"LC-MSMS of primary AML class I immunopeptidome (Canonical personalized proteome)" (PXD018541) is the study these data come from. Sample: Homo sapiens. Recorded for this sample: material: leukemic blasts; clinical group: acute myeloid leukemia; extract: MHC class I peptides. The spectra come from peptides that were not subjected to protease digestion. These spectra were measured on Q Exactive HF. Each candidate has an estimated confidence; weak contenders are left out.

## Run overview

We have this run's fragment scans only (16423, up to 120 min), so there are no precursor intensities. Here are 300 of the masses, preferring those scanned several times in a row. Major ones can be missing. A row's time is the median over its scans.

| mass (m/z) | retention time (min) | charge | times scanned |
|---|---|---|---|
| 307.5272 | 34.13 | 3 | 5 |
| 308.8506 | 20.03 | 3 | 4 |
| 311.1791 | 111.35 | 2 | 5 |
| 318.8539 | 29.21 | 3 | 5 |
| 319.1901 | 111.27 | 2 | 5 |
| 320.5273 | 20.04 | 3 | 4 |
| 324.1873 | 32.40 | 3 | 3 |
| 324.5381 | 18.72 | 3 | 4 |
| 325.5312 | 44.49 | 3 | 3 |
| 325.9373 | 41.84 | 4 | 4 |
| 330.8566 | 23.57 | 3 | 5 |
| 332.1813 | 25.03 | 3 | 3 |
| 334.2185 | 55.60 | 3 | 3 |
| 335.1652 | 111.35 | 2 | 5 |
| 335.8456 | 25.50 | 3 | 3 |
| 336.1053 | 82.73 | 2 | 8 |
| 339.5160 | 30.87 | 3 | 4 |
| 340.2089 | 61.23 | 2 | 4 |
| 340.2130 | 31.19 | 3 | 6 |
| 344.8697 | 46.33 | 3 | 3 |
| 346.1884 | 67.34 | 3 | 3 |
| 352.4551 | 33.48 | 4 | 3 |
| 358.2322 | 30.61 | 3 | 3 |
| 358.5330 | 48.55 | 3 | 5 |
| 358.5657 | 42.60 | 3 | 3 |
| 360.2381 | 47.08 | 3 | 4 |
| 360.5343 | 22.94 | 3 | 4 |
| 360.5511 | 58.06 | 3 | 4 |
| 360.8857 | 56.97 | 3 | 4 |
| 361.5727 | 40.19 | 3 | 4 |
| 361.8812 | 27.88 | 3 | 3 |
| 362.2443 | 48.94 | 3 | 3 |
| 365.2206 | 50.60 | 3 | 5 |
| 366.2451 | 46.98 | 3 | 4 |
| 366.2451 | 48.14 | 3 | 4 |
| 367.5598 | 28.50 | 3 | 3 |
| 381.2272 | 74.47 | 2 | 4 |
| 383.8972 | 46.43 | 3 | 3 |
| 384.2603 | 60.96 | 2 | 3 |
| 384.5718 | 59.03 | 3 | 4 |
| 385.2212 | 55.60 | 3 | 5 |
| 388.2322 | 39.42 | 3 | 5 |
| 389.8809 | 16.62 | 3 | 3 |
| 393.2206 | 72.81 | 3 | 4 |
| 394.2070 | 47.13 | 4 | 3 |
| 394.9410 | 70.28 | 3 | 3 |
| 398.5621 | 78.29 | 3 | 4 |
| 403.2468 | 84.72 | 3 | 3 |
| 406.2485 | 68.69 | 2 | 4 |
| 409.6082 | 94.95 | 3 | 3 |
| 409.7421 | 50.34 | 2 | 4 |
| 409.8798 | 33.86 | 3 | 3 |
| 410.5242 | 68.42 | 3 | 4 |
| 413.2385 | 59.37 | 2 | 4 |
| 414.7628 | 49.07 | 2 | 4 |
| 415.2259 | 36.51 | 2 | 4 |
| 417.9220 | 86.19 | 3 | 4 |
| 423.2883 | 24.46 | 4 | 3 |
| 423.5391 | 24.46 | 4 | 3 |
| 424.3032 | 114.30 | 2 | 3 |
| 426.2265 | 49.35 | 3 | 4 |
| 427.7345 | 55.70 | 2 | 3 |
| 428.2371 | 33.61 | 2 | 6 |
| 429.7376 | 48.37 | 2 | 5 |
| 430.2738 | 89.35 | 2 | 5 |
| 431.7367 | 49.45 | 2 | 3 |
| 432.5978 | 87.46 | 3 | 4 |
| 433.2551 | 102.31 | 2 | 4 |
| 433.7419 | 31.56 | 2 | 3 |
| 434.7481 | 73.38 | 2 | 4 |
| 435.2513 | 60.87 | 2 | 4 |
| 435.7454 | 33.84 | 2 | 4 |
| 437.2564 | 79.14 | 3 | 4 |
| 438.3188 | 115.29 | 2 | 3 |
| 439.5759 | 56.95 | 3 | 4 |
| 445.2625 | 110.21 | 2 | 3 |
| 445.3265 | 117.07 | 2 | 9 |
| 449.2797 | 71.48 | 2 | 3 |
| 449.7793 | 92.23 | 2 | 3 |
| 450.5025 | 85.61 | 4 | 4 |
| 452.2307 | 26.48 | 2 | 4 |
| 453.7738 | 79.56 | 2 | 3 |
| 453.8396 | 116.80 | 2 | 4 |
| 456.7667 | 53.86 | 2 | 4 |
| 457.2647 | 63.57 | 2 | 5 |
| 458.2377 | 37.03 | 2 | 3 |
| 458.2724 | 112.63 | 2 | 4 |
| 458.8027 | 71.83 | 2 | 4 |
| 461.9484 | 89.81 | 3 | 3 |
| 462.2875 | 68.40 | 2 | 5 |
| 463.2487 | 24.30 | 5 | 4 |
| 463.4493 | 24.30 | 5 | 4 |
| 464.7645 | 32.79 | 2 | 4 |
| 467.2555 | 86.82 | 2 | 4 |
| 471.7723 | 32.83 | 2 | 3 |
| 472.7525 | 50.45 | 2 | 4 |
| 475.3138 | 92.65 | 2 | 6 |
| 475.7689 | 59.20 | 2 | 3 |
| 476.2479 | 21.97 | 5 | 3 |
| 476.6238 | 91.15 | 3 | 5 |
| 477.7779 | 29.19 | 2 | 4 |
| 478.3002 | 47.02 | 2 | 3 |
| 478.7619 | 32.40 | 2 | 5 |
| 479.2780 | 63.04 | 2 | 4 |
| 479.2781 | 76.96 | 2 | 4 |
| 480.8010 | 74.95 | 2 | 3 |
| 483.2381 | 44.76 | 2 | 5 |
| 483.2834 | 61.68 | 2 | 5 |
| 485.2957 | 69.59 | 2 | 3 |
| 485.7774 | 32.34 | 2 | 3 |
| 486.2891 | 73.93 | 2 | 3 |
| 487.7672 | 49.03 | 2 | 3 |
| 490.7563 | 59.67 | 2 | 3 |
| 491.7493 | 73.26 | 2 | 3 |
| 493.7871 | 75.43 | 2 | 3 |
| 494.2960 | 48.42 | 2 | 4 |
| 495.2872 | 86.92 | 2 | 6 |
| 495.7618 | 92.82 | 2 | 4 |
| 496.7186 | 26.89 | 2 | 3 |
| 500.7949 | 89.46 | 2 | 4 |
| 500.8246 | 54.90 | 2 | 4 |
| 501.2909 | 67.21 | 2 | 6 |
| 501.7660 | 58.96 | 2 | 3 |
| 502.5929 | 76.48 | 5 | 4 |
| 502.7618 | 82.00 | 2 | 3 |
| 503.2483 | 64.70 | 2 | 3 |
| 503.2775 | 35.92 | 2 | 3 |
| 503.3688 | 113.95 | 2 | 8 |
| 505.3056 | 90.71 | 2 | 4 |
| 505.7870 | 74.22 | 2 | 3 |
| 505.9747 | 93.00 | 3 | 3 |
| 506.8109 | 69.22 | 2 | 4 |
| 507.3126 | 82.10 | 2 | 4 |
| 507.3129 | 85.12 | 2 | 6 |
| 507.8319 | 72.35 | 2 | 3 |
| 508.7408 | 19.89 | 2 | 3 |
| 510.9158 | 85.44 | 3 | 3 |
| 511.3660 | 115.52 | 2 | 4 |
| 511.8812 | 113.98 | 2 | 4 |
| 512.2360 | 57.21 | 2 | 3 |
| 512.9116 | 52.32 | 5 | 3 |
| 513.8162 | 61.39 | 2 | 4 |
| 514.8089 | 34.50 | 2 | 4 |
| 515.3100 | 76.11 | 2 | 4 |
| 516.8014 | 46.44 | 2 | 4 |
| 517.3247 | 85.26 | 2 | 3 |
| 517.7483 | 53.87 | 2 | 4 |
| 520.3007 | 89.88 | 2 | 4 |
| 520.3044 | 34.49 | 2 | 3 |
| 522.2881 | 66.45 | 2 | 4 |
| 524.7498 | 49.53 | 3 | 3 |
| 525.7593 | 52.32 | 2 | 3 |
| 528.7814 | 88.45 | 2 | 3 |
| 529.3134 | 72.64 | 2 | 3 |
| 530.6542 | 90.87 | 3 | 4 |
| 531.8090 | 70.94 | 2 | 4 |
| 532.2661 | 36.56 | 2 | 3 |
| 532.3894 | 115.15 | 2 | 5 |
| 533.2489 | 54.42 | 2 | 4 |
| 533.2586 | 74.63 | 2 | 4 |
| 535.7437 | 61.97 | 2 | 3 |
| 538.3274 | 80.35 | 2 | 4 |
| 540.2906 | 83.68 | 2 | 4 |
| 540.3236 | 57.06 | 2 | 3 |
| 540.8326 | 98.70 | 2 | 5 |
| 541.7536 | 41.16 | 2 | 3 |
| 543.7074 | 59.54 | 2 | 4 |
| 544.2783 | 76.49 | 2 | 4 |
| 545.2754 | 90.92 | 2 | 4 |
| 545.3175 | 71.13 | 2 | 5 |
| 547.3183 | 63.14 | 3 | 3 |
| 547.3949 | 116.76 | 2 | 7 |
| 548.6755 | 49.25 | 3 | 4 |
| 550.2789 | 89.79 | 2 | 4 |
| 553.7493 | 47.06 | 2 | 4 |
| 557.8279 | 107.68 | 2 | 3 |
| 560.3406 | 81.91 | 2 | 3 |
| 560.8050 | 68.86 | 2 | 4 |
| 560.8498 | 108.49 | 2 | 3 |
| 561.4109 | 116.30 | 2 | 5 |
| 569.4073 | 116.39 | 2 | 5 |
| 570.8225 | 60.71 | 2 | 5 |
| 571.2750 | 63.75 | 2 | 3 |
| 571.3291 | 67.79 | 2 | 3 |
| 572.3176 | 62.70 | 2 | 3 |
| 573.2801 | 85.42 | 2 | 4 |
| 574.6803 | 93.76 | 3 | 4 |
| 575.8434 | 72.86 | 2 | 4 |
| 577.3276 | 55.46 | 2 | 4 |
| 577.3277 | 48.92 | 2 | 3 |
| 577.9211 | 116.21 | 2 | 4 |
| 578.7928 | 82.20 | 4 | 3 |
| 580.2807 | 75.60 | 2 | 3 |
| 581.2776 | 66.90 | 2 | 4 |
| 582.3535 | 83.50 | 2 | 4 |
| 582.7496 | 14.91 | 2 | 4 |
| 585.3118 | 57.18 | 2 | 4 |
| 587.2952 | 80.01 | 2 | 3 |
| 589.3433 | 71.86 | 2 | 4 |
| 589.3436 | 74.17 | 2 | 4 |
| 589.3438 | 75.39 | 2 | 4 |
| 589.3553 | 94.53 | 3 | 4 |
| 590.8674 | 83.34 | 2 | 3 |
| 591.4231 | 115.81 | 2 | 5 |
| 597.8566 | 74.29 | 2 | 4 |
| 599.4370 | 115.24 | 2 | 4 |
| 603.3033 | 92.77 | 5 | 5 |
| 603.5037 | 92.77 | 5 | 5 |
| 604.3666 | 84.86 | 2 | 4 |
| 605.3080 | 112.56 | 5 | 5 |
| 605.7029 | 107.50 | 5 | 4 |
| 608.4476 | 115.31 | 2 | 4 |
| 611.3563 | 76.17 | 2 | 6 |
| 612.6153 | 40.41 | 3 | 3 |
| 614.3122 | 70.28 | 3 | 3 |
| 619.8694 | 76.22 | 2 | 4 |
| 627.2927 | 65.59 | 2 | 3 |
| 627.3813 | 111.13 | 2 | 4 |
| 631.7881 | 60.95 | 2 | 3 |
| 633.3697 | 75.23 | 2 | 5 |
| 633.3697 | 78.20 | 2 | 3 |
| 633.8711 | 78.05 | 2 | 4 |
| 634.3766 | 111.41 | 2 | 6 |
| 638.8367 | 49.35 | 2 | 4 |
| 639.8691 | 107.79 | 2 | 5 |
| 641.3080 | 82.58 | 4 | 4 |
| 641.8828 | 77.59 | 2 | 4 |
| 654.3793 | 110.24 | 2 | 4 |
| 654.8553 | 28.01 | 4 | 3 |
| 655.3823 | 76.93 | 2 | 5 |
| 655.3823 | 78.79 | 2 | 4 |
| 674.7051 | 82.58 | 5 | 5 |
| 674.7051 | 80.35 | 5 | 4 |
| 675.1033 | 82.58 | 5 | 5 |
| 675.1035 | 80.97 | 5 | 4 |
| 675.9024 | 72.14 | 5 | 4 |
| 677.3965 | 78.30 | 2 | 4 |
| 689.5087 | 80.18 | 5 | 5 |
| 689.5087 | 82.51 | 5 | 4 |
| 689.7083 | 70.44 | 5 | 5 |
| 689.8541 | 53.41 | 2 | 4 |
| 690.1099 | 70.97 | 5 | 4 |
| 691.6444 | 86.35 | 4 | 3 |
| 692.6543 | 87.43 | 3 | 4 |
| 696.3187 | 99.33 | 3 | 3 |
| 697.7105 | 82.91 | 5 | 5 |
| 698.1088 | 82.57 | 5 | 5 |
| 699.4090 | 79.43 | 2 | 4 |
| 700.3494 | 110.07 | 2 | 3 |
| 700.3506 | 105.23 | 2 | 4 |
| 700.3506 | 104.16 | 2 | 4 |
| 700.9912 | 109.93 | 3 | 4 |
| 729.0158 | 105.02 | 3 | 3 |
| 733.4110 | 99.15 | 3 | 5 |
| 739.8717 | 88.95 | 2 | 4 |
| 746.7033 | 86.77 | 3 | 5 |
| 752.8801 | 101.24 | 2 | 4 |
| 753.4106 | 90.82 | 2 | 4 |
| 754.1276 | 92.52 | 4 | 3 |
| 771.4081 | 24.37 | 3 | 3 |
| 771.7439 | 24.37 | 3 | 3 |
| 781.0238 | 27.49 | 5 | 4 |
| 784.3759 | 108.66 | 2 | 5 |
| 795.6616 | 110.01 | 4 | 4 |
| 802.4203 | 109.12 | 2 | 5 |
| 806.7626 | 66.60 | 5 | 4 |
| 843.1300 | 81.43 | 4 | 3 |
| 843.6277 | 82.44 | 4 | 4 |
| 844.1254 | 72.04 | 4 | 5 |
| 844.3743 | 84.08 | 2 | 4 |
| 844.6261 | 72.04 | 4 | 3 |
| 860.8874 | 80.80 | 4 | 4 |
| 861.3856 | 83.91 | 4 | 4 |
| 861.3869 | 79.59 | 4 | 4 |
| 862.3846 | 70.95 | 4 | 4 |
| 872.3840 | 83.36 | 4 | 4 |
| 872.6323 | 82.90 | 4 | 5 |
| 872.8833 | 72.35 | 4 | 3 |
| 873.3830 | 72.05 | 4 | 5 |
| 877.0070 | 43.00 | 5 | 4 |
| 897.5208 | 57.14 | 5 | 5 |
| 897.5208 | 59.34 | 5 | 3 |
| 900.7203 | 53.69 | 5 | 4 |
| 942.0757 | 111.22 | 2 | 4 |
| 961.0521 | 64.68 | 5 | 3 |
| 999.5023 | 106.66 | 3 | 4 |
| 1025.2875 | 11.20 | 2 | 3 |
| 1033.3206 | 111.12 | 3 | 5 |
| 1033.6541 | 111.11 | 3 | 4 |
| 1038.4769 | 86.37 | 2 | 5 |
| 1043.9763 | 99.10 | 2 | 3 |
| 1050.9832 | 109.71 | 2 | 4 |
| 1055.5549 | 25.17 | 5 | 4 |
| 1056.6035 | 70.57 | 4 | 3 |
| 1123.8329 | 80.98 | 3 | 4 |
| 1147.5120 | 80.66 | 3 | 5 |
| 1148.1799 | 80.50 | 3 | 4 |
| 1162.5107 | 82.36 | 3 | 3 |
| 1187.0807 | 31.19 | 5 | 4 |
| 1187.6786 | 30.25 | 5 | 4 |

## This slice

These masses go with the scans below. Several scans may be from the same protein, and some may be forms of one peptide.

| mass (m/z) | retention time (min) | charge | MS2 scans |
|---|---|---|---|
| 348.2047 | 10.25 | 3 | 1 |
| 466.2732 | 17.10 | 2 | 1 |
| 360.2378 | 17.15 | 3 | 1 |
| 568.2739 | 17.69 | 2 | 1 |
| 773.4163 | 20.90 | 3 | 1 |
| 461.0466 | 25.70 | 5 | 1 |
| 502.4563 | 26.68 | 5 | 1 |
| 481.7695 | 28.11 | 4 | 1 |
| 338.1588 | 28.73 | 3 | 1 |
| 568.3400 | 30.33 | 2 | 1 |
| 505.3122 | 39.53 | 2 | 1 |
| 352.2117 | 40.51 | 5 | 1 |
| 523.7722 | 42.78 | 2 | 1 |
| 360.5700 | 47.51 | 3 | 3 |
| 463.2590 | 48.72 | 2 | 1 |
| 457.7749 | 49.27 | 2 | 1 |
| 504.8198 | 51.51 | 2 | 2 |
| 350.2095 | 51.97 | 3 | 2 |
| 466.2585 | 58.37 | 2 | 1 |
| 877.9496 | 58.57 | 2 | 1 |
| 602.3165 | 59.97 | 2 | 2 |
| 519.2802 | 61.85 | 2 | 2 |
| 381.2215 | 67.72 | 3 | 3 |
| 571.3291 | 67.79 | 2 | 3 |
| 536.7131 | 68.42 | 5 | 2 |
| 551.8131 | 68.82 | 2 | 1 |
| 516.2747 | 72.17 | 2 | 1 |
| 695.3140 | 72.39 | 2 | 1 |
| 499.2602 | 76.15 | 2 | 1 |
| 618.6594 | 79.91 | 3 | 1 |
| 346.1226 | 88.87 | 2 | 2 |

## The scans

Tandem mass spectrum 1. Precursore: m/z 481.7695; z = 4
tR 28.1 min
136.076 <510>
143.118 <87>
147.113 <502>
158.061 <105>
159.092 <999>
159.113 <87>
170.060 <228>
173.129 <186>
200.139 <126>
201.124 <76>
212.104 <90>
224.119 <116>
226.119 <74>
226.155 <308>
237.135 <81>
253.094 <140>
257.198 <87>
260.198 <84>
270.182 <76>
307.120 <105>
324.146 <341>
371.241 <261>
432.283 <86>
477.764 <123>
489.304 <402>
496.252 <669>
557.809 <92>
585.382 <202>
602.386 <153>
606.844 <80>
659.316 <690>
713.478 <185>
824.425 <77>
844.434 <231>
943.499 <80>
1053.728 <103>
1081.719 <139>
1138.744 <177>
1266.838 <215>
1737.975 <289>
Peptide call: no reliable match

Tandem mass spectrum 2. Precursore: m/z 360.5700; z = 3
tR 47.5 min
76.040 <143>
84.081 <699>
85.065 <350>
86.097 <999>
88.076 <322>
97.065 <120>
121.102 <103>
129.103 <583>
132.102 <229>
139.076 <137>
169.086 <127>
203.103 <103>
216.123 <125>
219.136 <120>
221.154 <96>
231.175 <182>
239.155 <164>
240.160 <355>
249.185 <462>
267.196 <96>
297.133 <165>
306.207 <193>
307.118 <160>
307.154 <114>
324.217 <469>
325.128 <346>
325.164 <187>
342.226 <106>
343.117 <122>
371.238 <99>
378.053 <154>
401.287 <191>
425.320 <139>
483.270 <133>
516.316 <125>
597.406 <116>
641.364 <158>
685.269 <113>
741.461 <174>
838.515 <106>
Peptide call: KLPPKDLRI (99%)
Peak labels:
84.081  immonium K-NH3
86.097  immonium L/I
132.102  y1
371.238  y6++
401.287  y3
516.316  y4
741.461  y6
838.515  y7

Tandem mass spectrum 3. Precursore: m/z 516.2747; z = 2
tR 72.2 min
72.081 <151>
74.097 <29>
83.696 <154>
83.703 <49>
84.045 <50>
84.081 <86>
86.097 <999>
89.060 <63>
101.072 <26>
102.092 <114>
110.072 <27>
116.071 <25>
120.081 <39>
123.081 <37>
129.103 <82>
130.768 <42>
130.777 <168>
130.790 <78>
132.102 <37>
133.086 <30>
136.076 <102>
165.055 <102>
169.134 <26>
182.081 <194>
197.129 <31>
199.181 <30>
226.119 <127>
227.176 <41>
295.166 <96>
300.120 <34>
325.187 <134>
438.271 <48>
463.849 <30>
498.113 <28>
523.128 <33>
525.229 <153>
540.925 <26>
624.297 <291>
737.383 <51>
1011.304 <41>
Peptide call: PSDPQVILY (99%)
Peak labels:
72.081  immonium V
84.045  immonium Q-NH3
86.097  immonium L/I
101.072  immonium Q
136.076  immonium Y
182.081  y1
199.181  int. IL-CO
226.119  int. PQ
227.176  int. IL
295.166  y2
300.120  b3
325.187  int. PQV
438.271  int. PQVI
525.229  b5
624.297  b6
737.383  b7

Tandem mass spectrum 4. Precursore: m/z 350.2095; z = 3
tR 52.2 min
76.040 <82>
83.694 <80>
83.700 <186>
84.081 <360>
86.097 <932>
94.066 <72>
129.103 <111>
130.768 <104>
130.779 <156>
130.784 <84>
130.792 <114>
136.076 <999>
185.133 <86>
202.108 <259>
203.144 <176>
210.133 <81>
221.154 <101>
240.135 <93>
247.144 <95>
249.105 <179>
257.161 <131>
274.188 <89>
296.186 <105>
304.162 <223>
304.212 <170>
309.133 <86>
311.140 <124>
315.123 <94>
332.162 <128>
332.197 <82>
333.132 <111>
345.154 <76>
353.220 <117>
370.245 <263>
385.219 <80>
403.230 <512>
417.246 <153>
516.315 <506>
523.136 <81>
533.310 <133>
Peptide call: KQLYLERV (99%)
Peak labels:
84.081  immonium K-NH3
86.097  immonium L/I
136.076  immonium Y
240.135  b2-NH3
257.161  b2
274.188  y2
353.220  b3-NH3
370.245  b3
385.219  y3-H2O
403.230  y3
516.315  y4
533.310  b4

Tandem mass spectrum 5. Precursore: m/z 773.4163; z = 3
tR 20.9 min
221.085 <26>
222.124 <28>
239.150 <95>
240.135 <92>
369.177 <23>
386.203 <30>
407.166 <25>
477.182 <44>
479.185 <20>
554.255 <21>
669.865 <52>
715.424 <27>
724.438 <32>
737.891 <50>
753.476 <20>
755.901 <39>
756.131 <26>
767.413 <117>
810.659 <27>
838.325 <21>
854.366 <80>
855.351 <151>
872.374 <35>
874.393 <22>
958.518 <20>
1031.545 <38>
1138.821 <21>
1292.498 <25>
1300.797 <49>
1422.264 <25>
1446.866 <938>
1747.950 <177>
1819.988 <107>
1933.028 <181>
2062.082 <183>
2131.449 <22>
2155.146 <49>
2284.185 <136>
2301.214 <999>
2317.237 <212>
Peptide call: QKENAGEDPGLARQAPKPRKQ (90%)
Peak labels:
239.150  b2-H2O
240.135  b2-NH3
369.177  b3-NH3
386.203  b3
554.255  b5-NH3
715.424  y13-NH3++
753.476  y6
767.413  precursor-H2O+++
854.366  b8-H2O
855.351  b8-NH3
872.374  b8
958.518  y18-NH3++
1031.545  y19++
1446.866  y13
1747.950  y16
1933.028  y18
2062.082  y19
2155.146  b20-NH3

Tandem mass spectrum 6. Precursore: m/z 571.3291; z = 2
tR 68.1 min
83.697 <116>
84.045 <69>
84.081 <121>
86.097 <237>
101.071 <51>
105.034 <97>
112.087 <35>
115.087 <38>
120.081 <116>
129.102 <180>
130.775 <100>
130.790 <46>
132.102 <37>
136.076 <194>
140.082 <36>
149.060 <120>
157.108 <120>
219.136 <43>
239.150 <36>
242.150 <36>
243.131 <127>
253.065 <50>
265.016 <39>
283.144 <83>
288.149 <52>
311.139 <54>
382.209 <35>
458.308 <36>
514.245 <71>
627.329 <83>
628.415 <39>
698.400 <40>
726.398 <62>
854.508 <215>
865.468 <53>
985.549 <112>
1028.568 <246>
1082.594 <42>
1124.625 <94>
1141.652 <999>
Peptide call: RMPELVRQL (99%)
Peak labels:
84.045  immonium E-H2O
86.097  immonium L/I
101.071  immonium Q
112.087  immonium R-NH3
132.102  y1
242.150  y2-H2O
243.131  y2-NH3
288.149  b2
514.245  b4
627.329  b5
628.415  y5
698.400  a6
726.398  b6
854.508  y7
865.468  b7-NH3
985.549  y8
1141.652  precursor

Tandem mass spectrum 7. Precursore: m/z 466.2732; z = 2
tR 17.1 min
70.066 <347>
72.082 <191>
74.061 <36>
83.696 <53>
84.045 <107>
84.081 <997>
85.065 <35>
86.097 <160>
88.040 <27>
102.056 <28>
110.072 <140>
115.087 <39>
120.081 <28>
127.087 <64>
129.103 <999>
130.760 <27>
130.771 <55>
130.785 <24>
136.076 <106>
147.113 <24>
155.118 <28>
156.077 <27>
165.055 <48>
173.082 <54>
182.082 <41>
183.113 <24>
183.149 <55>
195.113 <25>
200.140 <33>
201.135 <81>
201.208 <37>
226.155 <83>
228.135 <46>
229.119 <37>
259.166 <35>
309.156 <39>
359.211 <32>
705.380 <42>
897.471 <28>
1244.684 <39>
Peptide call: no confident match

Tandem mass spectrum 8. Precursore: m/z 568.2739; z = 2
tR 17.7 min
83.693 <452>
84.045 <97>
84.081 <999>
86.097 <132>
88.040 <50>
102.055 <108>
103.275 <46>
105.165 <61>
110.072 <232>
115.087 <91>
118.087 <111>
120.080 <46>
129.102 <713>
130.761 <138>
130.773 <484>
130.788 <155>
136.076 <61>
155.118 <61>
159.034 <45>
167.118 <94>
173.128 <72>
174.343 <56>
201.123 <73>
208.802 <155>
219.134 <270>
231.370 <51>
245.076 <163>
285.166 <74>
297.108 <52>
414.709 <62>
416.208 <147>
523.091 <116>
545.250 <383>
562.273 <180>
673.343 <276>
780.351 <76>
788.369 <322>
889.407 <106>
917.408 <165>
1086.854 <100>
Peptide call: RQMEKDETV (99%)
Peak labels:
84.045  immonium E-H2O
84.081  immonium K-NH3
88.040  immonium D
102.055  immonium E
118.087  y1
201.123  y2-H2O
219.134  y2
285.166  b2
416.208  b3
545.250  b4
673.343  b5
788.369  b6
917.408  b7

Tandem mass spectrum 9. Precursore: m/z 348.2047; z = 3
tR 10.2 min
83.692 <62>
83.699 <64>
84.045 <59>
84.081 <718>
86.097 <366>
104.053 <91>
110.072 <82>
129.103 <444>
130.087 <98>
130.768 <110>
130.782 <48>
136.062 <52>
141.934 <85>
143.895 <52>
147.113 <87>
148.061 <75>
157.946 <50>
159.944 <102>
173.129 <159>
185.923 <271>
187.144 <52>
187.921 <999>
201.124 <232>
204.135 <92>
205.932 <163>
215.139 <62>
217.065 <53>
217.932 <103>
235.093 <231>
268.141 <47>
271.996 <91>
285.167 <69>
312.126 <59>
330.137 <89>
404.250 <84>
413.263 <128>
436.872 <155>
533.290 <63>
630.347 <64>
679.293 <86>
Peptide call: RQKPESLGK (99%)
Peak labels:
84.045  immonium E-H2O
84.081  immonium K-NH3
86.097  immonium L/I
129.103  y1-H2O
130.087  y1-NH3
147.113  y1
204.135  y2
268.141  b2-NH3
285.167  b2
404.250  y4
413.263  b3
533.290  y5
630.347  y6

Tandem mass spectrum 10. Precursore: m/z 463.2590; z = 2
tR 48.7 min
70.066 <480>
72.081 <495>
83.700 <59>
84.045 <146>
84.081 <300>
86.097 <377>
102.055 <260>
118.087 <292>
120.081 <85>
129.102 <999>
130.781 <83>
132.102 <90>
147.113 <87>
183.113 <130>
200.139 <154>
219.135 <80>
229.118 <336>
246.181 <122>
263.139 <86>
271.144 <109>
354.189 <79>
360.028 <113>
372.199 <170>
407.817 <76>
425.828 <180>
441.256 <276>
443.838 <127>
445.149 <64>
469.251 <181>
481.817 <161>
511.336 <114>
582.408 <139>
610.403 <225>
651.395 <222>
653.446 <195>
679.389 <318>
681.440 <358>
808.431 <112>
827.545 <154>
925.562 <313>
Peptide call: RQSPPLEV (99%)
Peak labels:
70.066  immonium P
72.081  immonium V
84.045  immonium E-H2O
86.097  immonium L/I
102.055  immonium E
118.087  y1
229.118  y2-H2O
354.189  b3-H2O
372.199  b3
441.256  a4
469.251  b4
651.395  a6
679.389  b6
808.431  b7

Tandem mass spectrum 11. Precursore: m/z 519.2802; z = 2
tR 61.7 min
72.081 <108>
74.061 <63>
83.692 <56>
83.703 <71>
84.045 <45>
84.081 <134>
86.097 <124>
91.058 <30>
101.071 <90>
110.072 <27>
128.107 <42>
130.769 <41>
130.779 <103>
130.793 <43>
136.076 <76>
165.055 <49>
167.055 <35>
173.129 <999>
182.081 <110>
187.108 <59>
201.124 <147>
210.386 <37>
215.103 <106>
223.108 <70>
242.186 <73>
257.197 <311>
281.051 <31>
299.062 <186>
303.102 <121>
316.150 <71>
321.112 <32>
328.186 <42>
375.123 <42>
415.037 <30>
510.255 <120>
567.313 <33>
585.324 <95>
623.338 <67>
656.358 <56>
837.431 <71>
Peptide call: TVDVLKEAY (98%)
Peak labels:
72.081  immonium V
74.061  a1
84.045  immonium E-H2O
84.081  immonium K-NH3
86.097  immonium L/I
136.076  immonium Y
173.129  a2
182.081  y1
187.108  int. VD-CO
201.124  b2
215.103  int. VD
242.186  int. LK
316.150  b3
328.186  int. DVL
510.255  y4
623.338  y5
837.431  y7

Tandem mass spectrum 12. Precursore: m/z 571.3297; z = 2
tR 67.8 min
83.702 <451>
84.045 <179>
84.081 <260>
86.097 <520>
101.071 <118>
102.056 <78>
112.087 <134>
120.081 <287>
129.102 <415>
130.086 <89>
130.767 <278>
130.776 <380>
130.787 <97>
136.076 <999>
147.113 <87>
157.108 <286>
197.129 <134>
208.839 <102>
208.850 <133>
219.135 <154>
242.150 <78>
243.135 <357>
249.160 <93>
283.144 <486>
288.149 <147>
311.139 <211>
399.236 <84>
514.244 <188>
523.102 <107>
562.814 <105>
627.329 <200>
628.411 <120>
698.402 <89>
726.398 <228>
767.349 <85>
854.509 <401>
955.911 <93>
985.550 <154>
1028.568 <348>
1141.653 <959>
Same precursor as scan 6 and at about the same time. The peaks in common include that scan's b2, b4, b5, b6, y5, y7 and y8.
Peptide call: RMPELVRQL (99%)
Peak labels:
84.045  immonium E-H2O
86.097  immonium L/I
101.071  immonium Q
102.056  immonium E
112.087  immonium R-NH3
242.150  y2-H2O
243.135  y2-NH3
288.149  b2
399.236  y3-NH3
514.244  b4
562.814  precursor-NH3++
627.329  b5
628.411  y5
698.402  a6
726.398  b6
854.509  y7
985.550  y8
1141.653  precursor

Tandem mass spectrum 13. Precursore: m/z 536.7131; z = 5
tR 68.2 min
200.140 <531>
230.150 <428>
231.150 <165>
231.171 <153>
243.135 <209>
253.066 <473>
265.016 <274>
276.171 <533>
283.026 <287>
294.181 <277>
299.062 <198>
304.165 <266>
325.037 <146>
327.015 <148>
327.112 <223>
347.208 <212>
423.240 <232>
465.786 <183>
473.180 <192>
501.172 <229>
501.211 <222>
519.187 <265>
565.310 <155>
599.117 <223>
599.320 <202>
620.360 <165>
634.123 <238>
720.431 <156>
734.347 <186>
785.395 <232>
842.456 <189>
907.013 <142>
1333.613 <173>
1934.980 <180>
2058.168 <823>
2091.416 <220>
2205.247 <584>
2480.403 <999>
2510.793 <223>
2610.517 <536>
Peptide call: AKFKFPGRQKIHISKKWGFTKF (90%)
Peak labels:
200.140  b2
276.171  y2-H2O
294.181  y2
347.208  b3
423.240  int. FKF
599.320  y5
785.395  y6
2058.168  y17
2205.247  y18
2480.403  y20

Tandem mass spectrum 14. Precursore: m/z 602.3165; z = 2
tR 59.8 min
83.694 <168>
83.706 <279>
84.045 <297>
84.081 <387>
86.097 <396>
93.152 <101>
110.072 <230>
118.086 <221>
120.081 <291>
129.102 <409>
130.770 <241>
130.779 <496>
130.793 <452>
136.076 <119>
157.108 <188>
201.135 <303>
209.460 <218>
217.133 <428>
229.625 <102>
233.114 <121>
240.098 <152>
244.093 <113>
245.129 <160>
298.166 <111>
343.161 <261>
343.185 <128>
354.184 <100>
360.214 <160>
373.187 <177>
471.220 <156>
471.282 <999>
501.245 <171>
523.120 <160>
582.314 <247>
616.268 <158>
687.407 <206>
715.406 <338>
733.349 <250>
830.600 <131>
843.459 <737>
Peptide call: RWKPFQQDV (99%)
Peak labels:
84.045  immonium Q-NH3
84.081  immonium K-NH3
118.086  y1
120.081  immonium F
233.114  y2
343.161  y3-H2O
343.185  b2
373.187  int. PFQ
471.220  y4-H2O
471.282  b3
501.245  int. PFQQ
616.268  int. PFQQD
687.407  a5
715.406  b5
733.349  y6
843.459  b6

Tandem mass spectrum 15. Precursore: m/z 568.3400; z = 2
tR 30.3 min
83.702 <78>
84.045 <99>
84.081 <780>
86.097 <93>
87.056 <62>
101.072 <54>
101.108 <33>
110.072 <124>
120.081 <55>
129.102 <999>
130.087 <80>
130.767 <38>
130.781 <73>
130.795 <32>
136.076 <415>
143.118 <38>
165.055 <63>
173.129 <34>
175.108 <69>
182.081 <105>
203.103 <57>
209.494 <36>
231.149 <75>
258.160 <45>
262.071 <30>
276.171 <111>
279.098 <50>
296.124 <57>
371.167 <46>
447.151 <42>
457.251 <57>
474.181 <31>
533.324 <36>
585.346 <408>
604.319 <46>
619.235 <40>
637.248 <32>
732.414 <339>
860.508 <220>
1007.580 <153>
Peptide call: KFKFPGRQK (99%)
Peak labels:
84.045  immonium Q-NH3
84.081  immonium K-NH3
101.072  immonium Q
101.108  a1
120.081  immonium F
129.102  y1-H2O
130.087  y1-NH3
258.160  b2-H2O
276.171  b2
533.324  b4-H2O
585.346  y5
732.414  y6
860.508  y7
1007.580  y8

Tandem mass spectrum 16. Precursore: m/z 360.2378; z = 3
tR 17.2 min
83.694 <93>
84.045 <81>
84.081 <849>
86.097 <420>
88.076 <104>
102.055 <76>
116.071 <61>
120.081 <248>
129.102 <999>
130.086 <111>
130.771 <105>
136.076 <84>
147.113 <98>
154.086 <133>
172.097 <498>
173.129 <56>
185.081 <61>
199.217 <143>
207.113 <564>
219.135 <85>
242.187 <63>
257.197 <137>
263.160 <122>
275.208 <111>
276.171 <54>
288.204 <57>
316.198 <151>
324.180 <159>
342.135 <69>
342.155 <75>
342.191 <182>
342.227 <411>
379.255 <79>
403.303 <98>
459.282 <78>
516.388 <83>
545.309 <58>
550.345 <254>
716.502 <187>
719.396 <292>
Peptide call: SFKTVIKKK (99%)
Peak labels:
84.081  immonium K-NH3
86.097  immonium L/I
120.081  immonium F
129.102  y1-H2O
130.086  y1-NH3
147.113  y1
207.113  a2
257.197  y2-H2O
275.208  y2
403.303  y3
516.388  y4
545.309  b5-H2O
716.502  y6

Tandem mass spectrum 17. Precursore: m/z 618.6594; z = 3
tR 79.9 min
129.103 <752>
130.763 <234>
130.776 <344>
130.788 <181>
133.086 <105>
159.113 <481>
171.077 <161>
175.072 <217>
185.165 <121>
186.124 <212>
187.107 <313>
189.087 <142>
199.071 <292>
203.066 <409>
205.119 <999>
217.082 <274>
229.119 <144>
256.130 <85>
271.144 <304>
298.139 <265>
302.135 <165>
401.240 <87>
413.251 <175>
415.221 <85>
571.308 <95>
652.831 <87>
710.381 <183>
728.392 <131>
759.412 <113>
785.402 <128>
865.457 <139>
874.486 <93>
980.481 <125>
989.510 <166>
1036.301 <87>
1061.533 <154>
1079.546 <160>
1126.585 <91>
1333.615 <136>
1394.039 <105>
Peptide call: ESVGKGAVHDVKDVLDSV (90%)
Peak labels:
175.072  int. DS-CO
186.124  int. GK
187.107  y2-H2O
189.087  a2
199.071  b2-H2O
203.066  int. DS
205.119  y2
217.082  b2
229.119  int. LD
298.139  b3-H2O
302.135  y3-H2O
415.221  y4-H2O
652.831  b13-H2O++
710.381  b8-H2O
728.392  b8
759.412  b15-NH3++
865.457  b9
874.486  y8
980.481  b10
989.510  y9
1061.533  b11-H2O
1079.546  b11
1126.585  y10

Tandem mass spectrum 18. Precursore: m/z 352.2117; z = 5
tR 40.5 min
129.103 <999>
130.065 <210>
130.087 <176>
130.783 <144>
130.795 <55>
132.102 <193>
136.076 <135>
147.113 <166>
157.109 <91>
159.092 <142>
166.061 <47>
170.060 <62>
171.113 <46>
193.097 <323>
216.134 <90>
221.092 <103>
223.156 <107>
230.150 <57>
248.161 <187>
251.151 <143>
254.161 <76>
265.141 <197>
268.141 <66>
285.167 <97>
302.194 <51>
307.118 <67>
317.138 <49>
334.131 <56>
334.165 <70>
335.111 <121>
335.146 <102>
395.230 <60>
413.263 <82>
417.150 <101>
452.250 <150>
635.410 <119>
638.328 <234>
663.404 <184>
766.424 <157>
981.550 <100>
Peptide call: RQKIHISKKWGFTK (99%)
Peak labels:
129.103  y1-H2O
130.087  y1-NH3
147.113  y1
159.092  immonium W
230.150  y2-H2O
248.161  y2
268.141  b2-NH3
285.167  b2
395.230  y3
413.263  b3
452.250  y4
635.410  a5
638.328  y5
663.404  b5
766.424  y6
981.550  y8

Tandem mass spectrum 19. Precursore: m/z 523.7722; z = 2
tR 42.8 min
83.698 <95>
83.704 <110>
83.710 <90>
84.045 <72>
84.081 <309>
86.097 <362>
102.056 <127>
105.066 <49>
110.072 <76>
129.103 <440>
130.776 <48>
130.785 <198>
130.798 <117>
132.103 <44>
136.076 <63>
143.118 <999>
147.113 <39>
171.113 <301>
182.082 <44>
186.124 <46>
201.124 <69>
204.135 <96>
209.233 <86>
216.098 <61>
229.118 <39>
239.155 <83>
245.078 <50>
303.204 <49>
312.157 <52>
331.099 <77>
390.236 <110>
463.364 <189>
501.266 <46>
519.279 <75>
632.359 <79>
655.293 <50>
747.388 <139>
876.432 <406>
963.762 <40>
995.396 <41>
Peptide call: AVEDLESVGK (99%)
Peak labels:
84.045  immonium E-H2O
84.081  immonium K-NH3
86.097  immonium L/I
102.056  immonium E
129.103  y1-H2O
143.118  a2
147.113  y1
171.113  b2
186.124  y2-H2O
201.124  int. VE-CO
204.135  y2
229.118  int. VE
245.078  int. ED
303.204  y3
390.236  y4
501.266  y5-H2O
519.279  y5
632.359  y6
747.388  y7
876.432  y8

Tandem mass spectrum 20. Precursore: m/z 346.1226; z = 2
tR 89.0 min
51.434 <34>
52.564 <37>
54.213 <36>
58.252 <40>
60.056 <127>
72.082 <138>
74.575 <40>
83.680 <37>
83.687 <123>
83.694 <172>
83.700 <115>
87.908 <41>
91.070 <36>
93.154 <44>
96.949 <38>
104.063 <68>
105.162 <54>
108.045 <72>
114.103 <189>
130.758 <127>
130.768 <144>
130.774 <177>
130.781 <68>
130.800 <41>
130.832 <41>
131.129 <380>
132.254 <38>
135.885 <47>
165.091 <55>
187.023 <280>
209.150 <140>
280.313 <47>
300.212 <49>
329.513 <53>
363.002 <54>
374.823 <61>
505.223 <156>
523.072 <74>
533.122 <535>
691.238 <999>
Peptide call: no confident match

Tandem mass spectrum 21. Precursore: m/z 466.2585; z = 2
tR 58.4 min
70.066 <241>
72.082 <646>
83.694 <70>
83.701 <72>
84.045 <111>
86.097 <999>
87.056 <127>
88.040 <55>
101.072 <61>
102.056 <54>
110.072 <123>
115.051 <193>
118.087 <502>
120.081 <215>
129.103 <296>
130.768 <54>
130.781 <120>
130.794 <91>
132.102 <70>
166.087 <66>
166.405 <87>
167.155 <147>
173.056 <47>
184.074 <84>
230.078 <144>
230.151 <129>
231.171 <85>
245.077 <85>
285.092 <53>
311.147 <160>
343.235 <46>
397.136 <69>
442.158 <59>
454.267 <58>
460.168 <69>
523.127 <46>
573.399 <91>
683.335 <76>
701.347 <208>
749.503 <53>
Peptide call: GGDETKLLV (95%)
Peak labels:
72.082  immonium V
84.045  immonium E-H2O
86.097  immonium L/I
87.056  a2
88.040  immonium D
102.056  immonium E
115.051  b2
118.087  y1
173.056  int. GD
230.078  b3
230.151  int. TK
231.171  y2
245.077  int. DE
343.235  int. TKL
442.158  b5-H2O
460.168  b5
573.399  y5
683.335  b7-H2O
701.347  b7

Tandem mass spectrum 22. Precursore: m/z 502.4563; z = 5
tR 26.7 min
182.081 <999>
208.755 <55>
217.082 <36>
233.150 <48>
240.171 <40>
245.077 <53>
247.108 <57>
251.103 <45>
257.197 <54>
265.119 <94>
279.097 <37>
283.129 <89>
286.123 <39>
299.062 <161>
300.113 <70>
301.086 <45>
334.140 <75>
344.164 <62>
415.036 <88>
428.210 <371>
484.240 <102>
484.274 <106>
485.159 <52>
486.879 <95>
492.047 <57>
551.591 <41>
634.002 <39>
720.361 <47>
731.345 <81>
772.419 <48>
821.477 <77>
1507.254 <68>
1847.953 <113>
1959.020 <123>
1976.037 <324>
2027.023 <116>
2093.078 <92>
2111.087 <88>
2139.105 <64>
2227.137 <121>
Peptide call: KKGQHNKKFKSKEYDEYSTY (90%)
Peak labels:
182.081  y1
217.082  int. DE-CO
240.171  b2-NH3
245.077  int. DE
251.103  int. YS
257.197  b2
265.119  y2-H2O
279.097  int. YD
283.129  y2
821.477  b7
1959.020  b16-NH3
1976.037  b16
2139.105  b17

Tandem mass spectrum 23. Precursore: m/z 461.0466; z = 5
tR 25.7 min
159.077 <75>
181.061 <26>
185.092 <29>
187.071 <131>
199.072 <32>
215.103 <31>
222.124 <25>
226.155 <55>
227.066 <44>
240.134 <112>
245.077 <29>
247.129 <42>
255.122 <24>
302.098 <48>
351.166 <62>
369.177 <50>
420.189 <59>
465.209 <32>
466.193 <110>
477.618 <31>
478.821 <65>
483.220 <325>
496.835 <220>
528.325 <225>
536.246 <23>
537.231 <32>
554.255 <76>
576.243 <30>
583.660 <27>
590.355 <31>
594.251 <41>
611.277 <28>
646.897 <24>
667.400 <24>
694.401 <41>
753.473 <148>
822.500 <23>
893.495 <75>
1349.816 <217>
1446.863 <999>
Against scan 5, this peptide measures about 17.03 Da lighter. Recurring here: scan 5's y6 and y13. Moved by the same mass: that scan's b3 to 369.177.
Peptide call: [-17.0265]-QKENAGEDPGLARQAPKPRKQ (99%)
Peak labels:
159.077  int. GE-CO
185.092  b3++
187.071  int. GE
222.124  b2-H2O
226.155  int. PK
227.066  int. ED-H2O
240.134  b2
245.077  int. ED
302.098  int. GED
351.166  b3-H2O
369.177  b3
465.209  b4-H2O
466.193  b4-NH3
483.220  b4
528.325  y4
536.246  b5-H2O
537.231  b5-NH3
554.255  b5
590.355  y10++
594.251  b6-NH3
611.277  b6
646.897  y11++
753.473  y6
1349.816  y12
1446.863  y13

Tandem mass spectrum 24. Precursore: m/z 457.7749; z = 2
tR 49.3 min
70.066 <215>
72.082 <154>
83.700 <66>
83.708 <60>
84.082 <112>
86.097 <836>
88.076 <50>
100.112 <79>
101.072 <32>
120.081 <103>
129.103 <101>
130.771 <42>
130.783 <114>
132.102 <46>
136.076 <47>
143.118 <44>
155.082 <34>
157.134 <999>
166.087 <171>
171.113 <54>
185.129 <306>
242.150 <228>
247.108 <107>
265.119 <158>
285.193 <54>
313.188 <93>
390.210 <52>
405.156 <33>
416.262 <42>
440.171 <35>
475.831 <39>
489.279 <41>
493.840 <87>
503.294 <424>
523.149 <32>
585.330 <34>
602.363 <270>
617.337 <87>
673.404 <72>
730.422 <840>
Peptide call: ALGAVSQRI (99%)
Peak labels:
72.082  immonium V
86.097  immonium L/I
101.072  immonium Q
132.102  y1
143.118  int. LG-CO
157.134  a2
171.113  int. LG
185.129  b2
242.150  b3
285.193  a4
313.188  b4
416.262  y3
503.294  y4
602.363  y5
673.404  y6
730.422  y7

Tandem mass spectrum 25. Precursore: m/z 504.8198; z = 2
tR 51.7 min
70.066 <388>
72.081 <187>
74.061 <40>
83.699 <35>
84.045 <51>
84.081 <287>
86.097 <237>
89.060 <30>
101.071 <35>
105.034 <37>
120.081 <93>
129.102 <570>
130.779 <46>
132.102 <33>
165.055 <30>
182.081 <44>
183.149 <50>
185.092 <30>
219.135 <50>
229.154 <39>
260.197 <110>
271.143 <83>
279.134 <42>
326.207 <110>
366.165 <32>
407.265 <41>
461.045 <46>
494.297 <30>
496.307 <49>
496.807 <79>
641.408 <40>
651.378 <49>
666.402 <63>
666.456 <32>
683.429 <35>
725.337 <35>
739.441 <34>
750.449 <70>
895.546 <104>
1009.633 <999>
Peptide call: RILSGRPPL (90%); or LSGRRIPPL (10%)
Different peptides fit this precursor.
Peak labels (first sequence):
70.066  immonium P
86.097  immonium L/I
132.102  y1
229.154  y2
326.207  y3
496.307  precursor-NH3++
666.402  b6-NH3
683.429  b6
739.441  y7

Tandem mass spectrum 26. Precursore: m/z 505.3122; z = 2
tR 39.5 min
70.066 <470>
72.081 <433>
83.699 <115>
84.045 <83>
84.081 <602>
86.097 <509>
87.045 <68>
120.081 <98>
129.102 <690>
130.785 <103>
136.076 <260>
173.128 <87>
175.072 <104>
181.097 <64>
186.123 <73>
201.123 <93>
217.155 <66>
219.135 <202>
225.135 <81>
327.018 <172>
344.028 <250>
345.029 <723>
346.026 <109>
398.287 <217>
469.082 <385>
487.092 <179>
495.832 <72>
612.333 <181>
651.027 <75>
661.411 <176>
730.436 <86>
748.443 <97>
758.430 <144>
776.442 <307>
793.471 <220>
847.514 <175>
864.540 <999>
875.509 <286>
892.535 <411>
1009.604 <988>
Peptide call: RLKPPSNVV (90%)
Peak labels:
70.066  immonium P
72.081  immonium V
84.081  immonium K-NH3
86.097  immonium L/I
217.155  y2
398.287  b3
612.333  y6
661.411  b6-H2O
776.442  b7-NH3
793.471  b7
864.540  a8
875.509  b8-NH3
892.535  b8

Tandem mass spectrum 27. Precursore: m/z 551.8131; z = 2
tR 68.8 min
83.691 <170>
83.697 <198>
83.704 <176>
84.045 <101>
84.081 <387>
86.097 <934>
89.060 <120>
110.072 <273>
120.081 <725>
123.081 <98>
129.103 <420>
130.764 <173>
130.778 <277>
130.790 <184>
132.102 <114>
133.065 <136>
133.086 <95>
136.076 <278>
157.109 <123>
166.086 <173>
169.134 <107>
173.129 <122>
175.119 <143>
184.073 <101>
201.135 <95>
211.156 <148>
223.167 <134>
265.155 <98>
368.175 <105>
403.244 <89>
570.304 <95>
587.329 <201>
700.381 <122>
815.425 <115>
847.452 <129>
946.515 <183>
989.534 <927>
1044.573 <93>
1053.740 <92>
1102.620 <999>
Peptide call: RVFPSPMRI (99%)
Peak labels:
86.097  immonium L/I
120.081  immonium F
132.102  y1
403.244  b3
570.304  b5-NH3
587.329  b5
700.381  y6
815.425  b7
847.452  y7
946.515  y8
1102.620  precursor

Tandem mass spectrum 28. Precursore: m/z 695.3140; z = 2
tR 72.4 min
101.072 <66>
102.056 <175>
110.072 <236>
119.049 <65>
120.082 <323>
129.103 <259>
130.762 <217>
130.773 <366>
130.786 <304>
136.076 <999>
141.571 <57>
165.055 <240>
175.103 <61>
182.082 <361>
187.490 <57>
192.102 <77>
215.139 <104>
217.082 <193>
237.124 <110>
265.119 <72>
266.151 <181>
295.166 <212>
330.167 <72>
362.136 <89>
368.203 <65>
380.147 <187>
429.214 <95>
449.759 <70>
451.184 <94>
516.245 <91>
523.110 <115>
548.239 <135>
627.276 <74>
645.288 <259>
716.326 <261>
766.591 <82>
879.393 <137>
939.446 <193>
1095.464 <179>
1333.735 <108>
Peptide call: YTDAPPAYSELY (99%)
Peak labels:
102.056  immonium E
136.076  immonium Y
182.082  y1
217.082  int. TD
237.124  a2
265.119  b2
266.151  int. APP
295.166  y2
330.167  int. SEL
362.136  b3-H2O
380.147  b3
429.214  int. PPAY
451.184  b4
516.245  int. PPAYS
548.239  b5
627.276  b6-H2O
645.288  b6
716.326  b7
879.393  b8
939.446  y8
1095.464  b10

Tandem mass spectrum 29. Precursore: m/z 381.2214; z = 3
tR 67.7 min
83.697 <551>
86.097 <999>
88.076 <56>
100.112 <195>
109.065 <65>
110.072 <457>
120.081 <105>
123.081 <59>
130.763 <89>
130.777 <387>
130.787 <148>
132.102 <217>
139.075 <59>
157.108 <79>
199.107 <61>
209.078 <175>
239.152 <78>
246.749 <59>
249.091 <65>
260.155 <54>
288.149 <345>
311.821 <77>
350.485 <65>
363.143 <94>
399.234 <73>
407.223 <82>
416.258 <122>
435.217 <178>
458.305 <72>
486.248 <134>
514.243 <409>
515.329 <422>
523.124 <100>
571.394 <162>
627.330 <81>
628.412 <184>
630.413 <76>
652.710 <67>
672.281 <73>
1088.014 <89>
Same neutral mass as scan 6, in a different charge state and at about the same time. Shared peaks include that scan's b2, b4, b5, y1 and y5.
Peptide call: RMPELVRQL (99%)
Peak labels:
86.097  immonium L/I
132.102  y1
260.155  a2
288.149  b2
399.234  y3-NH3
416.258  y3
486.248  a4
514.243  b4
515.329  y4
627.330  b5
628.412  y5

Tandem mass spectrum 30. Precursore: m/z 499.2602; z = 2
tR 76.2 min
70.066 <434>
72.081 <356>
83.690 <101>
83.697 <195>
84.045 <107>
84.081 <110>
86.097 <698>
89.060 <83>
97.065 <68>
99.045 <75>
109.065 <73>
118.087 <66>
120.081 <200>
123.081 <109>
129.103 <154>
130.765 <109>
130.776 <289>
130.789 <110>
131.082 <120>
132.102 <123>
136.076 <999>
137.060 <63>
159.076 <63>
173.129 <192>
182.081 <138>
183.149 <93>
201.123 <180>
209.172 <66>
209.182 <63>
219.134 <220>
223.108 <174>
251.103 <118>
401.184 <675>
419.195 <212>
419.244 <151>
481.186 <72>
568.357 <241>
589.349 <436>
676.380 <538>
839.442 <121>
Peptide call: ASYSGLMRI (99%)
Peak labels:
86.097  immonium L/I
131.082  a2
132.102  y1
136.076  immonium Y
159.076  b2
419.244  y3
589.349  y5
676.380  y6
839.442  y7

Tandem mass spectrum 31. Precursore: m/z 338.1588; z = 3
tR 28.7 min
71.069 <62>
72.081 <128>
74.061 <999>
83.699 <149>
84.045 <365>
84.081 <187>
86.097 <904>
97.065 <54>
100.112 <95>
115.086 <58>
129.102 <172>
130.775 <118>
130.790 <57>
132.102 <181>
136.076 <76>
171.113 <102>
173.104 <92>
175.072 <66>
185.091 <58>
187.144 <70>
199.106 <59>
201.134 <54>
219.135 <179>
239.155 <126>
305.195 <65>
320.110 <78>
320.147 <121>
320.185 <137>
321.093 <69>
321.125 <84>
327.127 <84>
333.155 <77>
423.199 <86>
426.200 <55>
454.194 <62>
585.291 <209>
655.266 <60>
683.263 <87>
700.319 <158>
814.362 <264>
Peptide call: TPNDGRCHL (99%)
Peak labels:
74.061  a1
86.097  immonium L/I
132.102  y1
171.113  a2
199.106  b2
327.127  int. PND
454.194  int. GRCH
585.291  y5
700.319  y6
814.362  y7

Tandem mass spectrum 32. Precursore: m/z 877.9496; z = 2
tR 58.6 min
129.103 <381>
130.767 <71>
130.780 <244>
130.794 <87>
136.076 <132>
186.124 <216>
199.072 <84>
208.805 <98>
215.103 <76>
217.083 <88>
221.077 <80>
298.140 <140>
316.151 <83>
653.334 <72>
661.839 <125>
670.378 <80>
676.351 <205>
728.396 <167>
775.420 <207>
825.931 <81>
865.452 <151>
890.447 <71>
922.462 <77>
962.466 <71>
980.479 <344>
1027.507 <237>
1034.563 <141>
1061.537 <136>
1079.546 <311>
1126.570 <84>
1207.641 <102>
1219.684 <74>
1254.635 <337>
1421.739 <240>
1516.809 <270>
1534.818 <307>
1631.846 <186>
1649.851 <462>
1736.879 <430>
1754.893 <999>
Relative to scan 17, the neutral mass is about 99.07 Da lighter. Recurring here: that scan's b2, b8, b9, b10 and b11. Shifted by that mass: that scan's y8 to 775.420 (y7 here), y9 to 890.447 (y8 here), y10 to 1027.507 (y9 here).
Peptide call: ESVGKGAVHDVKDVLDS (99%)
Peak labels:
186.124  int. GK
199.072  b2-H2O
215.103  int. DV
217.083  b2
221.077  y2
298.140  b3-H2O
316.151  b3
661.839  b13++
676.351  y6
728.396  b8
775.420  y7
865.452  b9
890.447  y8
962.466  b10-H2O
980.479  b10
1027.507  y9
1061.537  b11-H2O
1079.546  b11
1126.570  y10
1207.641  b12
1254.635  y12
1421.739  b14
1516.809  b15-H2O
1534.818  b15
1631.846  b16-H2O
1649.851  b16
1754.893  precursor

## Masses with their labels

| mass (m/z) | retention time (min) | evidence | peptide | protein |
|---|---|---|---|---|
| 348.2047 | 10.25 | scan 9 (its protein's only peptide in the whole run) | RQKPESLGK | HEATR1 (rests on one peptide) |
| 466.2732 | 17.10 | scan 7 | not assigned | - |
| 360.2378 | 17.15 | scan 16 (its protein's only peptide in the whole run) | SFKTVIKKK | CCDC15 (rests on one peptide) |
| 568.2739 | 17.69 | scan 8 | RQMEKDETV | CAPZB |
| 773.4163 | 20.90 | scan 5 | QKENAGEDPGLARQAPKPRKQ | DCD, a contaminant |
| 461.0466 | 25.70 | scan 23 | [-17.0265]-QKENAGEDPGLARQAPKPRKQ | DCD, a contaminant |
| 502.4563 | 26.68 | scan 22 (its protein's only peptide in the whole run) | KKGQHNKKFKSKEYDEYSTY | ZC3H6 (rests on one peptide) |
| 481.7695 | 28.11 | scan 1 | not assigned | - |
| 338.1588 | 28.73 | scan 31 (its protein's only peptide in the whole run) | TPNDGRCHL | ITGB2 (rests on one peptide) |
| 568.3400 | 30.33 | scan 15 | KFKFPGRQK | RPL10L (or a close relative) |
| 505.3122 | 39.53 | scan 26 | RLKPPSNVV | NUP188 |
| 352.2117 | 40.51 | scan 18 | RQKIHISKKWGFTK | RPL10L (or a close relative) |
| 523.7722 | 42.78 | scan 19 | AVEDLESVGK | DCD, a contaminant |
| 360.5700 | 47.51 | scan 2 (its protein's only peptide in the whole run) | KLPPKDLRI | DDX6 (rests on one peptide) |
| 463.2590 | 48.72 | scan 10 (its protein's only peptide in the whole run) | RQSPPLEV | SPI1 (rests on one peptide) |
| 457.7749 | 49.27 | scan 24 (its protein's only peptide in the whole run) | ALGAVSQRI | PIMREG (rests on one peptide) |
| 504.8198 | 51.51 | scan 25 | RILSGRPPL | TPP1 |
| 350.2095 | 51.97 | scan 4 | KQLYLERV | ACTR2 |
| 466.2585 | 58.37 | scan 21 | GGDETKLLV | NHERF1 |
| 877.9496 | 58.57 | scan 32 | ESVGKGAVHDVKDVLDS | DCD, a contaminant |
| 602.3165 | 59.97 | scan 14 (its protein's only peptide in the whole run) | RWKPFQQDV | MCM9 (rests on one peptide) |
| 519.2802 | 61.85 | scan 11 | TVDVLKEAY | SIMC1 |
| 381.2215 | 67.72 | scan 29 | RMPELVRQL | TTC7A |
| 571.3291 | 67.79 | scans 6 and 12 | RMPELVRQL | TTC7A |
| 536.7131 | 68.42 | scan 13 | AKFKFPGRQKIHISKKWGFTKF | RPL10L (or a close relative) |
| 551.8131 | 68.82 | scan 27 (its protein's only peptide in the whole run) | RVFPSPMRI | PLCL2 (rests on one peptide) |
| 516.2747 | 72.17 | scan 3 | PSDPQVILY | TTC7A |
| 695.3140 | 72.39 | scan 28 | YTDAPPAYSELY | DAZAP2 |
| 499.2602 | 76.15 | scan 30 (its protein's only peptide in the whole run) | ASYSGLMRI | GPS1 (rests on one peptide) |
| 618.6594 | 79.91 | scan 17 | ESVGKGAVHDVKDVLDSV | DCD, a contaminant |
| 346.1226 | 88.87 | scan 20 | not assigned | - |

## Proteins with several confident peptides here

- Scans 3, 6, 12 and 29: 2 peptides of Tetratricopeptide repeat protein 7A (TTC7A, Q9ULT0). These scans cover residues 28-36 and 529-537 of its 858 residues.
- Scans 5, 17, 19, 23 and 32: 4 peptides of Dermcidin (DCD, P81605), a common contaminant. These scans cover residues 41-61 and 87-109 of its 110 residues.
- Scans 13, 15 and 18: 3 peptides of Ribosomal protein uL16-like (RPL10L, Q96L21). These scans cover residues 155-176 of its 214 residues. Each could also come from a close relative.